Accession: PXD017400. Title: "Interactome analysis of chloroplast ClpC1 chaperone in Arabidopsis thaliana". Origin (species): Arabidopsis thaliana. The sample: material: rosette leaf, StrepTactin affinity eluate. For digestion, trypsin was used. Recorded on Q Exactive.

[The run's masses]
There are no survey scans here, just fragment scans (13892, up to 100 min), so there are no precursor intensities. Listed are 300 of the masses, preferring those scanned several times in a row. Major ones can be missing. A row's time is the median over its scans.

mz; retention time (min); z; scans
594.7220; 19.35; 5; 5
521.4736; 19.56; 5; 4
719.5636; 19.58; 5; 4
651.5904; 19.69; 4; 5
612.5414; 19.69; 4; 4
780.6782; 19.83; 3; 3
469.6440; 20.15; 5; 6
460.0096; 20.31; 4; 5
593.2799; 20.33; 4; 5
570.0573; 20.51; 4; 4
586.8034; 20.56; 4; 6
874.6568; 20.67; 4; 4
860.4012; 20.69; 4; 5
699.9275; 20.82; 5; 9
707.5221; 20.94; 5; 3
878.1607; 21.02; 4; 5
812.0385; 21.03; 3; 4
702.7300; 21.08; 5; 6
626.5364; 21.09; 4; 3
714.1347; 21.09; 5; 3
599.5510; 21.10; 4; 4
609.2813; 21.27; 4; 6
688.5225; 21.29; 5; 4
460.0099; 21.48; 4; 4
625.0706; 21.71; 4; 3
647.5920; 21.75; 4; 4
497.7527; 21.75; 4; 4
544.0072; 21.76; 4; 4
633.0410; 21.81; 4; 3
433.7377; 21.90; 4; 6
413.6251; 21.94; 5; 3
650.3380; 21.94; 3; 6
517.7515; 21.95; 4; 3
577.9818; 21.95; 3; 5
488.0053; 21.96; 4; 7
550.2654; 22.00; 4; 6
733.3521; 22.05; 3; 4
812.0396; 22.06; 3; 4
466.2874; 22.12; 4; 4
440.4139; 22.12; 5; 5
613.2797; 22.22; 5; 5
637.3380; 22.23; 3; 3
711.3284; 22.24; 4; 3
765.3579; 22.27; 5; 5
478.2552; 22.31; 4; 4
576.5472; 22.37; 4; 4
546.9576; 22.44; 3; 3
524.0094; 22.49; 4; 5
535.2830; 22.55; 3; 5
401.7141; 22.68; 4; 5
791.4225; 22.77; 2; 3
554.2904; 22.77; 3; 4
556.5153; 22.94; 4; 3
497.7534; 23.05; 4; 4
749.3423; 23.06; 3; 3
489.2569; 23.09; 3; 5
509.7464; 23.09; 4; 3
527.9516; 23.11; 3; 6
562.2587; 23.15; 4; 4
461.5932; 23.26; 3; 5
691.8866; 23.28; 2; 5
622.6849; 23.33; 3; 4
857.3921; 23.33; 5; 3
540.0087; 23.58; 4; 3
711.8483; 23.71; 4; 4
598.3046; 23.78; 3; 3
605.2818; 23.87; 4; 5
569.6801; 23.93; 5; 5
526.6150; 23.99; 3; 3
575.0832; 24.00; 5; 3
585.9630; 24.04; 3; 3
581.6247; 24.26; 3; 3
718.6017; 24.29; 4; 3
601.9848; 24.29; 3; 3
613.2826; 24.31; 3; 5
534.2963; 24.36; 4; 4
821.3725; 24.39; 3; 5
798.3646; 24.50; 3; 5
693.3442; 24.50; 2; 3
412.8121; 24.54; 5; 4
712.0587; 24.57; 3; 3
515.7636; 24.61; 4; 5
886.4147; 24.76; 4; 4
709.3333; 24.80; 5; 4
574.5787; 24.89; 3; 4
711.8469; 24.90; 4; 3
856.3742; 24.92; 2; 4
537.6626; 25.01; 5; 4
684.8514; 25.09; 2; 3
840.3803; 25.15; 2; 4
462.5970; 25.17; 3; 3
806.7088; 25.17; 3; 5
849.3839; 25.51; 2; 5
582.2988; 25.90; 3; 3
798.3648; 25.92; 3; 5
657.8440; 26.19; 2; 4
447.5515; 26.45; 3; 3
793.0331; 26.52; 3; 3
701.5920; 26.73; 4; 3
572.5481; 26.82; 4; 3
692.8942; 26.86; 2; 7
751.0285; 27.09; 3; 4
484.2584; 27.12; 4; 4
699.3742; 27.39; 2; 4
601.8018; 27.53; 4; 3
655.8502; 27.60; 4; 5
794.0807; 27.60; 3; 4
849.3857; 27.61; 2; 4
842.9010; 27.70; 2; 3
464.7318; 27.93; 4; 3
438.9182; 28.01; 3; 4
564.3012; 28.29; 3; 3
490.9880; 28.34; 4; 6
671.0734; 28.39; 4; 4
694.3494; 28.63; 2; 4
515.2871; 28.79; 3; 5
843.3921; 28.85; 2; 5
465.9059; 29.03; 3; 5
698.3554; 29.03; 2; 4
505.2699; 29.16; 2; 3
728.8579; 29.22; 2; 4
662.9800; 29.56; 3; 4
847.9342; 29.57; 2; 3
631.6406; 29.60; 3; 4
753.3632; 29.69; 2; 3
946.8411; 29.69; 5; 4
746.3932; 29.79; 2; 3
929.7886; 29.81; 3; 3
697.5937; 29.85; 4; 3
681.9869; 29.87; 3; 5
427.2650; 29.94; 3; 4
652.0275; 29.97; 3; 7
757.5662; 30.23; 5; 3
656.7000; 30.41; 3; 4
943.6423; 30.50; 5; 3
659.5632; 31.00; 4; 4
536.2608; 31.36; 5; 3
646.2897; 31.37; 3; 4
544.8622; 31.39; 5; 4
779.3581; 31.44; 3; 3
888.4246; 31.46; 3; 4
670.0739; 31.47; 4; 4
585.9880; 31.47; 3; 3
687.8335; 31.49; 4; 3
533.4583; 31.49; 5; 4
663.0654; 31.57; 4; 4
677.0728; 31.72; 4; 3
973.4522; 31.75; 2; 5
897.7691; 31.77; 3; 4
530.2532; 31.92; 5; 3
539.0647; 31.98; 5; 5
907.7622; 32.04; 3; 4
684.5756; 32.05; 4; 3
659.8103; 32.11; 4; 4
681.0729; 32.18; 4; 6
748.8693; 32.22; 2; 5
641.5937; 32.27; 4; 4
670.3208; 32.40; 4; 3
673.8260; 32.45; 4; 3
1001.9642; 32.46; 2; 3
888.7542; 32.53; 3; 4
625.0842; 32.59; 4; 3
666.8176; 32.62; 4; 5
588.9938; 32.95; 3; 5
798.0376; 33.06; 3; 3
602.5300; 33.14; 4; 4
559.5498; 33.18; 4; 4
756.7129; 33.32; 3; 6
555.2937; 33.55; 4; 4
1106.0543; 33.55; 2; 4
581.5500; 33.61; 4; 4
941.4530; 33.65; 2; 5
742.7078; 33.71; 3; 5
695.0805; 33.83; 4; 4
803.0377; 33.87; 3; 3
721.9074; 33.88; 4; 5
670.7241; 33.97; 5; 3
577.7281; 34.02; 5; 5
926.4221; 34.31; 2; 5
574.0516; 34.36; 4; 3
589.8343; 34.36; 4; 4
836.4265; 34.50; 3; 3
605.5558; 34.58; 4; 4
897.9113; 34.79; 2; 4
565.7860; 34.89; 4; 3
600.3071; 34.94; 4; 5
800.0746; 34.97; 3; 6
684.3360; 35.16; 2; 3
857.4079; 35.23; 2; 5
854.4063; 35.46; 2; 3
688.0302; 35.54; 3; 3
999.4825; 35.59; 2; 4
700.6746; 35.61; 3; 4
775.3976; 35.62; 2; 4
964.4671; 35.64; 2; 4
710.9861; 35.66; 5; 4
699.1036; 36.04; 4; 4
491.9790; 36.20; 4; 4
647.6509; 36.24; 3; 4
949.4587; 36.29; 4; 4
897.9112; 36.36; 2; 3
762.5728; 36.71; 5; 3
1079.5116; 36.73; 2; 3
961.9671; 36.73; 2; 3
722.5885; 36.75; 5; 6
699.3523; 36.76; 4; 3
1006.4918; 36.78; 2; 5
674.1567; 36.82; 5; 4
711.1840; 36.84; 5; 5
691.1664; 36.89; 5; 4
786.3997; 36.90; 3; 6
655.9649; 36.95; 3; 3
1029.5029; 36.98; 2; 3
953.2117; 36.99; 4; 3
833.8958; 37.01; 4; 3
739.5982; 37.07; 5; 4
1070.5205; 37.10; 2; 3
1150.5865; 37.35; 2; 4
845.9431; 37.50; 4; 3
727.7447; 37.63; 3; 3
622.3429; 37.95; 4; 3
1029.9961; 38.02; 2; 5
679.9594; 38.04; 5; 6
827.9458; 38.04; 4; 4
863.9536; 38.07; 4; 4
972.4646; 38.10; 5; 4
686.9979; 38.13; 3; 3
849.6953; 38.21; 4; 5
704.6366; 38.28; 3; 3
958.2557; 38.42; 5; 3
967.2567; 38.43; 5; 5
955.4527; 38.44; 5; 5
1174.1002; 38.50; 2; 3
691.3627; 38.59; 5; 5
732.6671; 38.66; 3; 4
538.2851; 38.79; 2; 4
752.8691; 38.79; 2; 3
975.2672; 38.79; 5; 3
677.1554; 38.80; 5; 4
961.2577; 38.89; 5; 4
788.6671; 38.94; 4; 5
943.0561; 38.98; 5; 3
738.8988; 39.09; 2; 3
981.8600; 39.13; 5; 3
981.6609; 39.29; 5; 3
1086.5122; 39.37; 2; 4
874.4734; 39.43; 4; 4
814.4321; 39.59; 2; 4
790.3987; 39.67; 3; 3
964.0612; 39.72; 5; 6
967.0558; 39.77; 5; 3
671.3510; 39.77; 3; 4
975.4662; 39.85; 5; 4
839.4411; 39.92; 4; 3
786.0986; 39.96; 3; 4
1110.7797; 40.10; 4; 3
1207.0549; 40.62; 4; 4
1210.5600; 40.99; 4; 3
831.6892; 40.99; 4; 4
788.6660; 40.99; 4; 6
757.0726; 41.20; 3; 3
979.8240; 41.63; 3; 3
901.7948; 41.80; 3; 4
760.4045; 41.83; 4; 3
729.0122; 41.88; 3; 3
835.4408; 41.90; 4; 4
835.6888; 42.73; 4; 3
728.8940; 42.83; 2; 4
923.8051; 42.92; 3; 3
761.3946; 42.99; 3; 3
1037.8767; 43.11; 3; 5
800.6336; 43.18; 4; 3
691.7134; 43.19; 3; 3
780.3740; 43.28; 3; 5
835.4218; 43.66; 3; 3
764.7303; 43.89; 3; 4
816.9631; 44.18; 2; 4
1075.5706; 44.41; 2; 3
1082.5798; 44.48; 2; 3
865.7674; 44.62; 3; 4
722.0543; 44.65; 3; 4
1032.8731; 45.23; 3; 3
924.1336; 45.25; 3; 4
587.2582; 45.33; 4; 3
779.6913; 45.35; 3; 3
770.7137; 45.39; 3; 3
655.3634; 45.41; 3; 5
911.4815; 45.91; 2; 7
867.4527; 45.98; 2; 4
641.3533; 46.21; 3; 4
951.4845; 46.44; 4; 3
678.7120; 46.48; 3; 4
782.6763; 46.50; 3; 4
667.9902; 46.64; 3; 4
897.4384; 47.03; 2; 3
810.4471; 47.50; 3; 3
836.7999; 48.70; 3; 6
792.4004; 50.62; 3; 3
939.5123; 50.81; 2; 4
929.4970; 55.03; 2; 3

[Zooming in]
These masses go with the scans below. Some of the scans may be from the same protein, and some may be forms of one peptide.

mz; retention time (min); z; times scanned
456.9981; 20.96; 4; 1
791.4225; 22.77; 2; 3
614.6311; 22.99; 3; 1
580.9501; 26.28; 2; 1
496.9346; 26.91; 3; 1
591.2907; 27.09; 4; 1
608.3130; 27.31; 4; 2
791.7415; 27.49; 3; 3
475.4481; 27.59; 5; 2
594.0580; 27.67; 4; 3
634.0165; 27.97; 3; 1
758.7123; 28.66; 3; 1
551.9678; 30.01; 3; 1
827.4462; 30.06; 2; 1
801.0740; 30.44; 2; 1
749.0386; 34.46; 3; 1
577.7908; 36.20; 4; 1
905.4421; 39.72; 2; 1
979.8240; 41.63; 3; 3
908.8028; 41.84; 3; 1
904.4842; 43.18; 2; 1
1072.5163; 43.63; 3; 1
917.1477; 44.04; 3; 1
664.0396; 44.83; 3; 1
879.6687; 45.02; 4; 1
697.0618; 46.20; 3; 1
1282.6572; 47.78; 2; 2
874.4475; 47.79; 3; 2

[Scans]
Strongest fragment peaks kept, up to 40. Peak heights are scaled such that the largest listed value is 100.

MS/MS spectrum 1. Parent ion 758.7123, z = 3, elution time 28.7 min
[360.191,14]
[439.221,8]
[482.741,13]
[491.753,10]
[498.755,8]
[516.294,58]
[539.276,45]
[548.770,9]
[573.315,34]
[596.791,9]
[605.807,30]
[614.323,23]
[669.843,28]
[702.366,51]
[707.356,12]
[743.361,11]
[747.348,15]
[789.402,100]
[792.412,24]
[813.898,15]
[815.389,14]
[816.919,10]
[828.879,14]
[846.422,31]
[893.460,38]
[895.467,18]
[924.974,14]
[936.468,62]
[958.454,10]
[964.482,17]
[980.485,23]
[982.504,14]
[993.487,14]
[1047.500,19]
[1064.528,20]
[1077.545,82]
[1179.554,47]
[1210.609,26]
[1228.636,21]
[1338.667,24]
Sequence: LTGK(cam)HETASIDQFSWGVANR
Estimated confidence: 15%
Next best: (cam)-LTGKHETASIDQFSWGVANR (10%); LTGKH(cam)ETASIDQFSWGVANR (10%); LTGKHE(cam)TASIDQFSWGVANR (5%)
Identified fragments (first sequence): 516.294 = y5, 702.366 = y6, 789.402 = y7, 936.468 = y8, 1064.528 = y9, 1179.554 = y10, 895.467 = b8, 982.504 = b9, 491.753 = b9^2+, 1210.609 = b11, 605.807 = b11^2+, 1338.667 = b12, 669.843 = b12^2+, 743.361 = b13^2+, 993.487 = b18^2+, 1047.500 = y9-NH3, 964.482 = b9-H2O, 482.741 = b9-H2O^2+

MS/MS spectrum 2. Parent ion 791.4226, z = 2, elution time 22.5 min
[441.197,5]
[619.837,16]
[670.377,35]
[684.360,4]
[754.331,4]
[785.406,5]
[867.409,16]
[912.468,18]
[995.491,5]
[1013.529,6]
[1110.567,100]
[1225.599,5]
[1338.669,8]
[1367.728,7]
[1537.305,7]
Sequence: TIEKPVEDPSELPK
Estimated confidence: 99%
Identified fragments: 670.377 = y6, 785.406 = y7, 1013.529 = y9, 1110.567 = y10, 619.837 = y11^2+, 1367.728 = y12, 684.360 = y12^2+, 912.468 = b8, 1225.599 = b11, 1338.669 = b12, 995.491 = y9-H2O, 441.197 = internal PVED

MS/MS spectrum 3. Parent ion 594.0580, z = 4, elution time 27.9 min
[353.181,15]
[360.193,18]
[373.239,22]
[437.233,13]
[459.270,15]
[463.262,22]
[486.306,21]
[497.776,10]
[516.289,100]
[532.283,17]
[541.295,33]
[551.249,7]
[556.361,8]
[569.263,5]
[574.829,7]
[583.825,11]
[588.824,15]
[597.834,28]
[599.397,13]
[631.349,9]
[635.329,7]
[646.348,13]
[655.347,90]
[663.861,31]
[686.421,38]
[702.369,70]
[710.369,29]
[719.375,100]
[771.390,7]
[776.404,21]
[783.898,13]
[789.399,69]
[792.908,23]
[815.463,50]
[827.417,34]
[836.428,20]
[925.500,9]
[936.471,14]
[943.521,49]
Sequence: RLTGKHETASIDQFSWGVANR
Estimated confidence: 99%
Identified fragments: 459.270 = y4, 516.289 = y5, 702.369 = y6, 789.399 = y7, 936.471 = y8, 556.361 = b5, 497.776 = b9^2+, 541.295 = b10^2+, 597.834 = b11^2+, 655.347 = b12^2+, 437.233 = b12^3+, 719.375 = b13^2+, 792.908 = b14^2+, 836.428 = b15^2+, 771.390 = y7-H2O, 532.283 = b10-H2O^2+, 588.824 = b11-H2O^2+, 646.348 = b12-H2O^2+, 710.369 = b13-H2O^2+, 783.898 = b14-H2O^2+, 827.417 = b15-H2O^2+

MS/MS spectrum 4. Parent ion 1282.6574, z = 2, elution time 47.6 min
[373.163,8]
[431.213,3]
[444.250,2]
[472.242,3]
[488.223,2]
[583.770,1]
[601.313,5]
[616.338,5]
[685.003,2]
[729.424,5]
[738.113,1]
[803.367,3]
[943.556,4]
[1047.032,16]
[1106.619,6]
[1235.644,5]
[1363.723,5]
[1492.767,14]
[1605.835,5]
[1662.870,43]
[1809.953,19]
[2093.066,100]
Sequence: VSGEVPWFGIEQEYTLLQQNVK
Estimated confidence: 99%
Identified fragments: 616.338 = y5, 729.424 = y6, 943.556 = y8, 1106.619 = y9, 1235.644 = y10, 1363.723 = y11, 1492.767 = y12, 1605.835 = y13, 1662.870 = y14, 1809.953 = y15, 2093.066 = y17, 1047.032 = y17^2+, 472.242 = b5, 601.313 = internal PWFGI

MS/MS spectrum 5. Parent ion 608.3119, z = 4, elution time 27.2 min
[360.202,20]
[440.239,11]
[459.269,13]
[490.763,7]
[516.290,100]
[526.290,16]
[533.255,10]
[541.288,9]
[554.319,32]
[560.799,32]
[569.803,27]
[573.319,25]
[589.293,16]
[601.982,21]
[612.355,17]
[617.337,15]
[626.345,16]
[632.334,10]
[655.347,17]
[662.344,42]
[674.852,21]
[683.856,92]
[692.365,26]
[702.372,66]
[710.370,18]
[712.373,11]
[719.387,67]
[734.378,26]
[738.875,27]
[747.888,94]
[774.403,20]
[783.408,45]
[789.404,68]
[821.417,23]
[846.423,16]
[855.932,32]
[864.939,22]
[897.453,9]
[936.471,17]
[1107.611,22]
Sequence: RLTGK(cam)HETASIDQFSWGVANR
Estimated confidence: 35%
Next best: RLTGKH(cam)ETASIDQFSWGVANR (20%); RLTGKHE(cam)TASIDQFSWGVANR (15%)
Identified fragments (first sequence): 360.202 = y3, 459.269 = y4, 516.290 = y5, 702.372 = y6, 789.404 = y7, 936.471 = y8, 440.239 = b7^2+, 490.763 = b8^2+, 526.290 = b9^2+, 569.803 = b10^2+, 626.345 = b11^2+, 683.856 = b12^2+, 747.888 = b13^2+, 821.417 = b14^2+, 864.939 = b15^2+, 560.799 = b10-H2O^2+, 617.337 = b11-H2O^2+, 674.852 = b12-H2O^2+, 738.875 = b13-H2O^2+, 855.932 = b15-H2O^2+

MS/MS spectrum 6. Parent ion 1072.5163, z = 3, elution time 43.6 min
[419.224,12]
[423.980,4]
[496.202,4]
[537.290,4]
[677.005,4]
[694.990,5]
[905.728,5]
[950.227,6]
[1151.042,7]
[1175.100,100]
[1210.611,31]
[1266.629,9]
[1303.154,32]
Sequence: YDGSSTGQAPGEDSEVILYPQAIFRDPFR
Estimated confidence: 60%
Identified fragments: 419.224 = y6^2+, 1175.100 = y20^2+, 1210.611 = y21^2+, 1303.154 = y23^2+

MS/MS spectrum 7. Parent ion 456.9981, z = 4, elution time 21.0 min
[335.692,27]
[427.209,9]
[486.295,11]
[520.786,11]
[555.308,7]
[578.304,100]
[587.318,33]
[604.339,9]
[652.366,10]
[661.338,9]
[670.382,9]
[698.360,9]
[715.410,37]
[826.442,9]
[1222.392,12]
Sequence: SRTIEKPVEDPSELPK
Estimated confidence: 90%
Identified fragments: 486.295 = y4, 670.382 = y6, 335.692 = y6^2+, 587.318 = b5, 715.410 = b6, 520.786 = b9^2+, 578.304 = b10^2+, 555.308 = y5-H2O, 652.366 = y6-H2O, 661.338 = b12-H2O^2+

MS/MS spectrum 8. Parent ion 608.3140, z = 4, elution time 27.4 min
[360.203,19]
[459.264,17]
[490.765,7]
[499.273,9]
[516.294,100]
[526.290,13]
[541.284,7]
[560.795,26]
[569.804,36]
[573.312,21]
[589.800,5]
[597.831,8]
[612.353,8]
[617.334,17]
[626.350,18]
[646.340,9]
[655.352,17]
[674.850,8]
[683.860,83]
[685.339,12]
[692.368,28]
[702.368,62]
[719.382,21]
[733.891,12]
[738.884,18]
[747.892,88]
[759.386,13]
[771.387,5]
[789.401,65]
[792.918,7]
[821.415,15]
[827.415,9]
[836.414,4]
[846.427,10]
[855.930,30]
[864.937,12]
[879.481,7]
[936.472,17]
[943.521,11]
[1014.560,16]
Sequence: RLTGK(cam)HETASIDQFSWGVANR
Estimated confidence: 35%
Next best: RLTGKH(cam)ETASIDQFSWGVANR (15%); RLTGKHE(cam)TASIDQFSWGVANR (15%); (cam)-RLTGKHETASIDQFSWGVANR (5%)
Identified fragments (first sequence): 360.203 = y3, 459.264 = y4, 516.294 = y5, 702.368 = y6, 789.401 = y7, 936.472 = y8, 879.481 = b7, 490.765 = b8^2+, 526.290 = b9^2+, 569.804 = b10^2+, 626.350 = b11^2+, 683.860 = b12^2+, 747.892 = b13^2+, 821.415 = b14^2+, 864.937 = b15^2+, 685.339 = y6-NH3, 771.387 = y7-H2O, 560.795 = b10-H2O^2+, 617.334 = b11-H2O^2+, 674.850 = b12-H2O^2+, 738.884 = b13-H2O^2+, 855.930 = b15-H2O^2+

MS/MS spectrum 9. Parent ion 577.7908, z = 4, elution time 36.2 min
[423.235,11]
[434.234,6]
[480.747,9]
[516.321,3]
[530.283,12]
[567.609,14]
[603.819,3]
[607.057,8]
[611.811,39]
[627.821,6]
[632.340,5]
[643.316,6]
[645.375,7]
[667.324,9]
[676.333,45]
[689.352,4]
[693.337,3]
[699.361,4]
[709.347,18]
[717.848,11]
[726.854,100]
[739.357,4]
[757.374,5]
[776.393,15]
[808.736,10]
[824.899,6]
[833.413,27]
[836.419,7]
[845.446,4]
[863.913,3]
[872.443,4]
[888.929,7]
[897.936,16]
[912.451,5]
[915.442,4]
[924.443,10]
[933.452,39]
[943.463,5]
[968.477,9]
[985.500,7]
Sequence: TLDIAENVTEYVDEAKRGER
Estimated confidence: 99%
Identified fragments: 645.375 = y5, 423.235 = y7^2+, 480.747 = y8^2+, 530.283 = y9^2+, 611.811 = y10^2+, 676.333 = y11^2+, 726.854 = y12^2+, 776.393 = y13^2+, 833.413 = y14^2+, 897.936 = y15^2+, 933.452 = y16^2+, 757.374 = b7, 943.463 = y8-NH3, 667.324 = y11-H2O^2+, 717.848 = y12-H2O^2+, 824.899 = y14-NH3^2+, 888.929 = y15-H2O^2+, 924.443 = y16-H2O^2+, 739.357 = b7-H2O

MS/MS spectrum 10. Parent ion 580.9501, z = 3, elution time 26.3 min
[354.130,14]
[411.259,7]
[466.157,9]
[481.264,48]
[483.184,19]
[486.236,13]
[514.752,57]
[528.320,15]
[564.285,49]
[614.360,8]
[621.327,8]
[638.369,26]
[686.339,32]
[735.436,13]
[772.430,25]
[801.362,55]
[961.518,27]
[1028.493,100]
Sequence: EGGQELVGGLDC(cam)TVHR(me)
Estimated confidence: 35%
Identified fragments: 686.339 = y5, 801.362 = y6, 486.236 = y8^2+, 1028.493 = y9, 514.752 = y9^2+, 564.285 = y10^2+, 483.184 = b5-H2O

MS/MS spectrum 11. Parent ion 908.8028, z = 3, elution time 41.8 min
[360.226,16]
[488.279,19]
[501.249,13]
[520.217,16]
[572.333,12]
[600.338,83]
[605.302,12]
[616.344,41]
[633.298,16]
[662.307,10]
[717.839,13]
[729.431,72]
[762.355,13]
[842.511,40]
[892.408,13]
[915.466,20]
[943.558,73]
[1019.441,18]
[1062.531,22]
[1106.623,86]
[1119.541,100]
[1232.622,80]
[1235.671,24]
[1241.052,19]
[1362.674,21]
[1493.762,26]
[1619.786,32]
Relative to scan 4, the neutral mass is about 160.09 Da heavier. Shared peaks include scan 4's y5, y6, y8, y9 and y10.
Sequence: KVSGEVPW(diox)FGIEQEYTLLQQNVK
Estimated confidence: 85%
Identified fragments: 360.226 = y3, 488.279 = y4, 616.344 = y5, 729.431 = y6, 842.511 = y7, 943.558 = y8, 1106.623 = y9, 1235.671 = y10, 600.338 = b6, 915.466 = b8, 1062.531 = b9, 1119.541 = b10, 1232.622 = b11, 520.217 = internal PW(diox)FG

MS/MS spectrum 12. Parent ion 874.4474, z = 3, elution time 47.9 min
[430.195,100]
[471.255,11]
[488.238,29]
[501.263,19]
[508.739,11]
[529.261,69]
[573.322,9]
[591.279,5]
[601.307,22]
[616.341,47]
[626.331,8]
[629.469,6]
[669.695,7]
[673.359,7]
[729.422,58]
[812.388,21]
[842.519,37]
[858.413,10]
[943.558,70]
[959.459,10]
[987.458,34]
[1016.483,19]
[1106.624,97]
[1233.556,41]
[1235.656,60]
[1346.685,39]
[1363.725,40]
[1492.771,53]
Relative to scan 4, this peptide measures about 57.02 Da heavier. Recurring here: scan 4's y5, y6, y8, y9, y10, y11 and y12. Moved by the same mass: that scan's b5 to 529.261.
Sequence: (cam)-VSGEVPWFGIEQEYTLLQQNVK
Estimated confidence: 50%
Next best: VSGE(cam)VPWFGIEQEYTLLQQNVK (20%)
Identified fragments (first sequence): 616.341 = y5, 729.422 = y6, 842.519 = y7, 943.558 = y8, 1106.624 = y9, 1235.656 = y10, 1363.725 = y11, 1492.771 = y12, 430.195 = b4, 529.261 = b5, 812.388 = b7, 959.459 = b8, 1016.483 = b9, 471.255 = y4-NH3, 1346.685 = y11-NH3, 673.359 = y11-H2O^2+

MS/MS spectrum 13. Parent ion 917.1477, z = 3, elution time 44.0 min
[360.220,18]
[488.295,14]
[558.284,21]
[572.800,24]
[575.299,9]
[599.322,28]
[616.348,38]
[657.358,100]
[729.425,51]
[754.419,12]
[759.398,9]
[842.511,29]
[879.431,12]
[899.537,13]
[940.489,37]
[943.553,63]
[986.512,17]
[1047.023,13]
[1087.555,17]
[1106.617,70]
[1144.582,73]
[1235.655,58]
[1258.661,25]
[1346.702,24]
Sequence: K(cam)VSGEVPWFGIEQEYTLLQQNVK
Estimated confidence: 30%
Next best: (cam)-KVSGEVPWFGIEQEYTLLQQNVK (30%); KVSGE(cam)VPWFGIEQEYTLLQQNVK (10%)
Identified fragments (first sequence): 360.220 = y3, 616.348 = y5, 729.425 = y6, 842.511 = y7, 943.553 = y8, 1106.617 = y9, 1235.655 = y10, 1047.023 = y17^2+, 558.284 = b5, 657.358 = b6, 754.419 = b7, 940.489 = b8, 1087.555 = b9, 1144.582 = b10, 572.800 = b10^2+, 599.322 = y5-NH3, 1346.702 = y11-NH3

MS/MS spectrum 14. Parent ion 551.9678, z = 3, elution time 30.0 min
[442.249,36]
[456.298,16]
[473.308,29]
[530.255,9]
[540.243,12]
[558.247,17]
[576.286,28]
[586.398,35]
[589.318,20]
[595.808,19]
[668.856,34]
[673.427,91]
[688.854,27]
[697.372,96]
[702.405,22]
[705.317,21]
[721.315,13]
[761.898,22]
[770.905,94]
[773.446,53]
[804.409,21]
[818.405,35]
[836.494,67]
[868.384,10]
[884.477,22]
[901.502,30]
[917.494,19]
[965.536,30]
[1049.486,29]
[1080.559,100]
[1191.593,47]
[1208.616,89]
Sequence: LFGKQDEYSLQVVK
Estimated confidence: 99%
Identified fragments: 473.308 = y4, 586.398 = y5, 673.427 = y6, 836.494 = y7, 965.536 = y8, 1080.559 = y9, 1208.616 = y10, 668.856 = y11^2+, 697.372 = y12^2+, 770.905 = y13^2+, 818.405 = b7, 1191.593 = y10-NH3, 595.808 = y10-H2O^2+, 688.854 = y12-NH3^2+, 761.898 = y13-H2O^2+

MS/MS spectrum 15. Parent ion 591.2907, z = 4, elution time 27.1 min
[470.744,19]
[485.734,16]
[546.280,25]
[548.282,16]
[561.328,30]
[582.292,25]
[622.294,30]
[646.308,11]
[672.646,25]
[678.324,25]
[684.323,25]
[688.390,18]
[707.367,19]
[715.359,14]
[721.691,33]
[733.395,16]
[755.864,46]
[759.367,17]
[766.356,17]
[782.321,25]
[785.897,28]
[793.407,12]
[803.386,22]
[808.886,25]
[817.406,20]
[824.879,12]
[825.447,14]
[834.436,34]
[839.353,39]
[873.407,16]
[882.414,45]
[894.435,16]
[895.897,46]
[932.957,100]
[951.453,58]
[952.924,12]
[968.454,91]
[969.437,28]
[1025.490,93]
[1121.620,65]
Sequence: AQINATFNRYQDDHGEEILK
Estimated confidence: 90%
Identified fragments: 688.390 = y6, 825.447 = y7, 470.744 = y8^2+, 808.886 = y13^2+, 882.414 = y14^2+, 932.957 = y15^2+, 622.294 = y15^3+, 968.454 = y16^2+, 1025.490 = y17^2+, 721.691 = y18^3+, 873.407 = y14-H2O^2+, 582.292 = b6-NH3

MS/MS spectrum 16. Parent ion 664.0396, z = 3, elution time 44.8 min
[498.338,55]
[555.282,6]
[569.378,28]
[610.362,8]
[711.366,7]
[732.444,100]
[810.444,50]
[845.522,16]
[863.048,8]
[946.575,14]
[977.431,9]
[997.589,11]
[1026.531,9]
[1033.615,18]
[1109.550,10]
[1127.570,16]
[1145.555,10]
Sequence: PLIVTGNDFSTLYAPLIR
Estimated confidence: 90%
Identified fragments: 498.338 = y4, 569.378 = y5, 732.444 = y6, 845.522 = y7, 946.575 = y8, 1033.615 = y9, 810.444 = b8, 1026.531 = b10-H2O, 1127.570 = b11-H2O

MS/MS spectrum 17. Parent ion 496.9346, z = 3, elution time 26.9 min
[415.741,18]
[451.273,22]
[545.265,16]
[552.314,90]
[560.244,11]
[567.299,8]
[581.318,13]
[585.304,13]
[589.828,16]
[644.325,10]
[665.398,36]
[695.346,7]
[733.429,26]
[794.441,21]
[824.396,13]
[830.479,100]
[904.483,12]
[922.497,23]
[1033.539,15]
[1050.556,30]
Sequence: YFKQQEITLYR
Estimated confidence: 99%
Identified fragments: 451.273 = y3, 552.314 = y4, 665.398 = y5, 794.441 = y6, 922.497 = y7, 1050.556 = y8, 589.828 = y9^2+, 567.299 = b4, 695.346 = b5, 824.396 = b6, 904.483 = y7-H2O, 1033.539 = y8-NH3, 581.318 = y9-NH3^2+

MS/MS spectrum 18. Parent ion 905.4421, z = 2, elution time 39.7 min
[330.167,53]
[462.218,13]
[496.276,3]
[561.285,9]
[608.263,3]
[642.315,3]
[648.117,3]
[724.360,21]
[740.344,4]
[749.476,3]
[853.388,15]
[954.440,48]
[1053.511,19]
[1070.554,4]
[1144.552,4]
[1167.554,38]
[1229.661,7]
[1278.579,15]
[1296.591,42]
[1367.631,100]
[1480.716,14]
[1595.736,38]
Sequence: TLDIAENVTEYVDEAK
Estimated confidence: 99%
Identified fragments: 462.218 = y4, 561.285 = y5, 724.360 = y6, 853.388 = y7, 954.440 = y8, 1053.511 = y9, 1167.554 = y10, 1296.591 = y11, 1367.631 = y12, 1480.716 = y13, 1595.736 = y14, 330.167 = b3, 1278.579 = y11-H2O, 496.276 = b5-H2O, 740.344 = b7-NH3

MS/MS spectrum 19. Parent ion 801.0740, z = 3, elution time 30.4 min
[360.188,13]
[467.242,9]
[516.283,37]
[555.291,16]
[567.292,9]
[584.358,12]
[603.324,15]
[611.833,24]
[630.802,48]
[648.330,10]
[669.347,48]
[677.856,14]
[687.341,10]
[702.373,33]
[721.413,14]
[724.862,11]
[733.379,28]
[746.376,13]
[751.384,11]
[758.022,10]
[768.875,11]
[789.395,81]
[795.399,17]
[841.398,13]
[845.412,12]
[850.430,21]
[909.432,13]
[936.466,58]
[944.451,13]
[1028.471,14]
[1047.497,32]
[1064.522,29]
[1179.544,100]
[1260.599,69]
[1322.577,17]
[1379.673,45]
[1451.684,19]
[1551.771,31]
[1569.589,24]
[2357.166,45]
Compared with scan 3, this peptide measures about 28.00 Da heavier. Shared peaks include that scan's y5, y6, y7 and y8. Shifted by that mass, divided by the ion's charge: scan 3's b5 to 584.358, b10^2+ to 555.291, b11^2+ to 611.833, b12^2+ to 669.347, b13^2+ to 733.379.
Sequence: (fo)-RLTGKHETASIDQFSWGVANR
Estimated confidence: 55%
Next best: RLT(fo)GKHETASIDQFSWGVANR (20%); RLTGK(fo)HETASIDQFSWGVANR (10%)
Identified fragments (first sequence): 516.283 = y5, 702.373 = y6, 789.395 = y7, 936.466 = y8, 1064.522 = y9, 1179.544 = y10, 1379.673 = y12, 1551.771 = y14, 909.432 = y16^2+, 584.358 = b5, 721.413 = b6, 555.291 = b10^2+, 611.833 = b11^2+, 669.347 = b12^2+, 733.379 = b13^2+, 850.430 = b15^2+, 1047.497 = y9-NH3, 467.242 = b8-H2O^2+, 603.324 = b11-NH3^2+, 724.862 = b13-NH3^2+, 795.399 = parent-NH3^3+

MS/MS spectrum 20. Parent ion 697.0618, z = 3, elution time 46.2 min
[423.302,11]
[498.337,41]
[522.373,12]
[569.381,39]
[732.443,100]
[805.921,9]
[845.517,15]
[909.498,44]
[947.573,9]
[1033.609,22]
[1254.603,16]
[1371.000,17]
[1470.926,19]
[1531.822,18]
Compared with scan 16, this peptide measures about 99.07 Da heavier. Recurring here: scan 16's y4, y5, y6, y7 and y9. Moved by the same mass: that scan's b8 to 909.498 (b9 here).
Sequence: VPLIVTGNDFSTLYAPLIR
Estimated confidence: 90%
Identified fragments: 498.337 = y4, 569.381 = y5, 732.443 = y6, 845.517 = y7, 1033.609 = y9, 423.302 = b4, 522.373 = b5, 909.498 = b9

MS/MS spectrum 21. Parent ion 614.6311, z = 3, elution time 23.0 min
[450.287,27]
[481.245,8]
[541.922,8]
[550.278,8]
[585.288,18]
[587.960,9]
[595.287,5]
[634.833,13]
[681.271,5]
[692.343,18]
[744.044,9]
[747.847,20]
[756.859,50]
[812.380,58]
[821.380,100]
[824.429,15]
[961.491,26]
Sequence: SLEEDVAHHTTGDFRK
Estimated confidence: 99%
Identified fragments: 450.287 = y3, 824.429 = y7, 961.491 = y8, 481.245 = y8^2+, 585.288 = y10^2+, 634.833 = y11^2+, 692.343 = y12^2+, 756.859 = y13^2+, 821.380 = y14^2+, 747.847 = y13-H2O^2+, 812.380 = y14-H2O^2+

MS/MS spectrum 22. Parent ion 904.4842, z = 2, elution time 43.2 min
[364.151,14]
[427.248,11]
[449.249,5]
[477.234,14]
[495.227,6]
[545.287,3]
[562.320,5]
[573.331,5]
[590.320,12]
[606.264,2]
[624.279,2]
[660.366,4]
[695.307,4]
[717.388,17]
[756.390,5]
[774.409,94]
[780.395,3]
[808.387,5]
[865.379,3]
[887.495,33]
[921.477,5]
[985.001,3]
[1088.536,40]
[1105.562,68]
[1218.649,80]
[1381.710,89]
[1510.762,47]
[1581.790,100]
Sequence: IIAEYIW(diox)IGGSGIDLR
Estimated confidence: 90%
Identified fragments: 573.331 = y5, 660.366 = y6, 717.388 = y7, 774.409 = y8, 887.495 = y9, 1105.562 = y10, 1218.649 = y11, 1381.710 = y12, 1510.762 = y13, 1581.790 = y14, 590.320 = b5, 921.477 = b7, 1088.536 = y10-NH3, 562.320 = a5, 364.151 = internal AEY, 477.234 = internal IAEY, 495.227 = internal YIW(diox)

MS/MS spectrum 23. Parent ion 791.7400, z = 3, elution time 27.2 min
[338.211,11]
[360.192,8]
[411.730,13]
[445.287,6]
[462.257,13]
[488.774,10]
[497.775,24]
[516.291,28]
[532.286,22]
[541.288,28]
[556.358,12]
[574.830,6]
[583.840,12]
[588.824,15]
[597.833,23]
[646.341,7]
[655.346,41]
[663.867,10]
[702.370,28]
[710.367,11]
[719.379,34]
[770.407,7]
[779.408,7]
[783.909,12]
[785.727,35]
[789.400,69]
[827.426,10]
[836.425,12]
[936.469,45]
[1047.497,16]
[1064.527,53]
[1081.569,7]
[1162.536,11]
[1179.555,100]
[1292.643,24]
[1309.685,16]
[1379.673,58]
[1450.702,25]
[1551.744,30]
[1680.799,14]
Same neutral mass as scan 3, in a different charge state. Recurring here: that scan's b11^2+, b12^2+, b13^2+, b15^2+, y5, y6, y7 and y8.
Sequence: RLTGKHETASIDQFSWGVANR
Estimated confidence: 99%
Identified fragments: 516.291 = y5, 702.370 = y6, 789.400 = y7, 936.469 = y8, 1064.527 = y9, 1179.555 = y10, 1292.643 = y11, 1379.673 = y12, 1450.702 = y13, 1551.744 = y14, 1680.799 = y15, 556.358 = b5, 411.730 = b7^2+, 462.257 = b8^2+, 497.775 = b9^2+, 1081.569 = b10, 541.288 = b10^2+, 597.833 = b11^2+, 1309.685 = b12, 655.346 = b12^2+, 719.379 = b13^2+, 836.425 = b15^2+, 1047.497 = y9-NH3, 1162.536 = y10-NH3, 338.211 = b6-H2O^2+, 488.774 = b9-H2O^2+, 532.286 = b10-H2O^2+, 588.824 = b11-H2O^2+, 646.341 = b12-H2O^2+, 710.367 = b13-H2O^2+, 783.909 = b14-H2O^2+, 827.426 = b15-H2O^2+, 785.727 = parent-H2O^3+

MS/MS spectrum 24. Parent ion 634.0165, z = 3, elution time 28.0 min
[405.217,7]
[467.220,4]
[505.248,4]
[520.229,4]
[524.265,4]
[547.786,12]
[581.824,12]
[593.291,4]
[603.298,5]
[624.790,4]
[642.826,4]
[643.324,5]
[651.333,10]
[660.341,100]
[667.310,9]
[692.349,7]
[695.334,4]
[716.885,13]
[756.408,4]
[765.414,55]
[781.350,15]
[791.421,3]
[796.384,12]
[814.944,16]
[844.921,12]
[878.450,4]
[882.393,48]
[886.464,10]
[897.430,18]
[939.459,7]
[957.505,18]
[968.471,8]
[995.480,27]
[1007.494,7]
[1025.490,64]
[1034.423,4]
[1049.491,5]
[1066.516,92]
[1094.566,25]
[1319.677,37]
Sequence: TGLVPLPQHAAYKEFTK
Estimated confidence: 99%
Identified fragments: 886.464 = y7, 957.505 = y8, 1094.566 = y9, 547.786 = y9^2+, 1319.677 = y11, 660.341 = y11^2+, 716.885 = y12^2+, 765.414 = y13^2+, 814.944 = y14^2+, 603.298 = y10-NH3^2+, 651.333 = y11-H2O^2+, 756.408 = y13-H2O^2+, 405.217 = internal KEF
Likely co-fragmented peptide: TVALTNFDTER, 2+, precursor 633.82. Ions: 667.310 = y5, 781.350 = y6, 882.393 = y7, 995.480 = y8, 1066.516 = y9

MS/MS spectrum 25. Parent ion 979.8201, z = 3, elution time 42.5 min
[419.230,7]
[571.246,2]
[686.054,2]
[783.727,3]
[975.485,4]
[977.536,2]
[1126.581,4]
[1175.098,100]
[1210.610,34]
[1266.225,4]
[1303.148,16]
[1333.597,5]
Sequence: GSSTGQAPGEDSEVILYPQAIFRDPFR
Estimated confidence: 60%
Identified fragments: 419.230 = y6^2+, 1126.581 = y19^2+, 1175.098 = y20^2+, 1210.610 = y21^2+, 1303.148 = y23^2+, 571.246 = b7-H2O

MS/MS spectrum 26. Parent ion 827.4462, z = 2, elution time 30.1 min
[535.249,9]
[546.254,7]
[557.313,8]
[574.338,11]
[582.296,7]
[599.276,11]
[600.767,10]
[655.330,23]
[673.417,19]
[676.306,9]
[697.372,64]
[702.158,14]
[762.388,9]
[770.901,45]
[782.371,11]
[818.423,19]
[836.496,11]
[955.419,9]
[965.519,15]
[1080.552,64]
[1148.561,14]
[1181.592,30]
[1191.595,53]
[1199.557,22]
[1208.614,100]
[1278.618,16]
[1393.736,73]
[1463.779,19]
The same neutral mass as scan 14, at another charge and at about the same time. Recurring here: scan 14's y6, y7, y8, y9, y10, y12^2+ and y13^2+.
Sequence: LFGKQDEYSLQVVK
Estimated confidence: 99%
Identified fragments: 673.417 = y6, 836.496 = y7, 965.519 = y8, 1080.552 = y9, 1208.614 = y10, 1393.736 = y12, 697.372 = y12^2+, 770.901 = y13^2+, 574.338 = b5, 1181.592 = b10, 655.330 = b11^2+, 1191.595 = y10-NH3, 762.388 = y13-NH3^2+, 557.313 = b5-NH3, 582.296 = b10-H2O^2+

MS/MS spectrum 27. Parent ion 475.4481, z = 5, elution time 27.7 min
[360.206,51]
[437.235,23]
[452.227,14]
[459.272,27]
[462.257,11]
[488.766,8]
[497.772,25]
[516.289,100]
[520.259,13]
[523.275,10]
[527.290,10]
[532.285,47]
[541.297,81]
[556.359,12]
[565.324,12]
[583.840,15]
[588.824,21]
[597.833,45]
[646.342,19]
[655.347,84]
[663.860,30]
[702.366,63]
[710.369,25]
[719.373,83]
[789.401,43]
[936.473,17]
The same neutral mass as scan 3, at another charge and at about the same time. Recurring here: that scan's b12^2+, b12^3+, b13^2+, y4, y5, y6, y7 and y8.
Sequence: RLTGKHETASIDQFSWGVANR
Estimated confidence: 99%
Identified fragments: 360.206 = y3, 459.272 = y4, 516.289 = y5, 702.366 = y6, 789.401 = y7, 936.473 = y8, 556.359 = b5, 462.257 = b8^2+, 497.772 = b9^2+, 541.297 = b10^2+, 597.833 = b11^2+, 655.347 = b12^2+, 437.235 = b12^3+, 719.373 = b13^2+, 488.766 = b9-H2O^2+, 532.285 = b10-H2O^2+, 588.824 = b11-H2O^2+, 646.342 = b12-H2O^2+, 710.369 = b13-H2O^2+, 452.227 = internal GKHE

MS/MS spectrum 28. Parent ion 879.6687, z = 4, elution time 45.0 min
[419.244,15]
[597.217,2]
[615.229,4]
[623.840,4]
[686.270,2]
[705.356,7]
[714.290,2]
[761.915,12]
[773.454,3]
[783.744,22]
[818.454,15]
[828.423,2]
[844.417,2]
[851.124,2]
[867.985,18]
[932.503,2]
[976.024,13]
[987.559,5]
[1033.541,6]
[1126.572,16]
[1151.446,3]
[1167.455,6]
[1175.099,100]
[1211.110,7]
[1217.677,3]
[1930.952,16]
Sequence: WNYDGSSTGQAPGEDSEVILYPQAIFRDPFR
Estimated confidence: 90%
Identified fragments: 419.244 = y3, 623.840 = y10^2+, 761.915 = y12^2+, 818.454 = y13^2+, 867.985 = y14^2+, 932.503 = y15^2+, 976.024 = y16^2+, 1033.541 = y17^2+, 1126.572 = y19^2+, 1175.099 = y20^2+, 783.744 = y20^3+, 1167.455 = b11, 615.229 = internal PGEDSE

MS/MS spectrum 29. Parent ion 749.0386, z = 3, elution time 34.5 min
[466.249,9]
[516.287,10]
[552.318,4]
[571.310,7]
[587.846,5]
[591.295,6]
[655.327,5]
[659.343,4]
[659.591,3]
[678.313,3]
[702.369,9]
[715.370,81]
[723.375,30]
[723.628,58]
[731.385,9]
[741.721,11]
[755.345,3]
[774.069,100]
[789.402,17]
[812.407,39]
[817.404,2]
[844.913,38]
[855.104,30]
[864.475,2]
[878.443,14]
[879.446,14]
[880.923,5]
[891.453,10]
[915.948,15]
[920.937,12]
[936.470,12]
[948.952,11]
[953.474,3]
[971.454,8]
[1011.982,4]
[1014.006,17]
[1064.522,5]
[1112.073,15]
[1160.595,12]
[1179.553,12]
Sequence: (fo)-LTGKHETASIDQFSWGVANR
Estimated confidence: 15%
Next best: LTGKHETAS(fo)IDQFSWGVANR (10%); LTGKHET(fo)ASIDQFSWGVANR (5%); LT(fo)GKHETASIDQFSWGVANR (5%)
Identified fragments (first sequence): 516.287 = y5, 702.369 = y6, 789.402 = y7, 936.470 = y8, 1064.522 = y9, 1179.553 = y10, 953.474 = b9, 591.295 = b11^2+, 655.327 = b12^2+

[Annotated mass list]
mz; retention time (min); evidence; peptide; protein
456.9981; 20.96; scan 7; SRTIEKPVEDPSELPK; GLN2
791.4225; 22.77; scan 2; TIEKPVEDPSELPK; GLN2
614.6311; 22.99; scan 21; SLEEDVAHHTTGDFRK; ANN1
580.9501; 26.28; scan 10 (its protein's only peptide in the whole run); EGGQELVGGLDC(cam)TVHR(me) (only a guess); PDX2, if the peptide is right (rests on one peptide)
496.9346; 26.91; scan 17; YFKQQEITLYR; VPS26B (or a close relative)
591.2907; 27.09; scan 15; AQINATFNRYQDDHGEEILK; ANN1
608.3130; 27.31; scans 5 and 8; RLTGK(cam)HETASIDQFSWGVANR (only a guess); GLN2, if the peptide is right
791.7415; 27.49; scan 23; RLTGKHETASIDQFSWGVANR; GLN2
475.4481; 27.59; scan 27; RLTGKHETASIDQFSWGVANR; GLN2
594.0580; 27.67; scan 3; RLTGKHETASIDQFSWGVANR; GLN2
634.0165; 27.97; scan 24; TGLVPLPQHAAYKEFTK; At3g28290
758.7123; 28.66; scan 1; LTGK(cam)HETASIDQFSWGVANR (only a guess); GLN2, if the peptide is right
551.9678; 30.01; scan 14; LFGKQDEYSLQVVK; ROQH
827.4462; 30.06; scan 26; LFGKQDEYSLQVVK; ROQH
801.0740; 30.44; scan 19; (fo)-RLTGKHETASIDQFSWGVANR (site uncertain); GLN2
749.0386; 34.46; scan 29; (fo)-LTGKHETASIDQFSWGVANR (only a guess); GLN2, if the peptide is right
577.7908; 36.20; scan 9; TLDIAENVTEYVDEAKRGER; At3g28290
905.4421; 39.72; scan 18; TLDIAENVTEYVDEAK; At3g28290
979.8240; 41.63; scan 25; GSSTGQAPGEDSEVILYPQAIFRDPFR (uncertain); GLN2, if the peptide is right
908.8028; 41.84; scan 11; KVSGEVPW(diox)FGIEQEYTLLQQNVK; GLN2
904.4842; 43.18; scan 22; IIAEYIW(diox)IGGSGIDLR; GLN2
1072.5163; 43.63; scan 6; YDGSSTGQAPGEDSEVILYPQAIFRDPFR (uncertain); GLN2, if the peptide is right
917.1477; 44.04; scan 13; K(cam)VSGEVPWFGIEQEYTLLQQNVK (only a guess); GLN2, if the peptide is right
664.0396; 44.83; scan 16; PLIVTGNDFSTLYAPLIR; Ribulose bisphosphate carboxylase/oxygenase activase, chloroplastic (A0A5S9WTY3)
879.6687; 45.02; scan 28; WNYDGSSTGQAPGEDSEVILYPQAIFRDPFR; GLN2
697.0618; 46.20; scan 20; VPLIVTGNDFSTLYAPLIR; Ribulose bisphosphate carboxylase/oxygenase activase, chloroplastic (A0A5S9WTY3)
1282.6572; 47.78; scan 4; VSGEVPWFGIEQEYTLLQQNVK; GLN2
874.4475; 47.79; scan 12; (cam)-VSGEVPWFGIEQEYTLLQQNVK (uncertain); GLN2, if the peptide is right

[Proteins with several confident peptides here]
- Scans 2, 3, 4, 7, 11, 19, 22, 23, 27 and 28: 7 peptides of Glutamine synthetase, chloroplastic/mitochondrial (GLN2, Q43127). These scans cover residues 77-92, 95-141, 176-198 and 349-369 of its 430 residues. Scans 1, 5, 6, 8, 12, 13, 25 and 29 may belong here too.
- Scans 9, 18 and 24: 3 peptides of UPF0496 protein At3g28290 (At3g28290, P0DI78). These scans cover residues 52-68 and 108-127 of its 385 residues.
- Scans 15 and 21: 2 peptides of Annexin D1 (ANN1, Q9SYT0). These scans cover residues 132-147 and 199-218 of its 317 residues.
- Scans 16 and 20: 2 peptides of Ribulose bisphosphate carboxylase/oxygenase activase, chloroplastic (At1g73110, A0A5S9WTY3). These scans cover residues 285-303 of its 432 residues.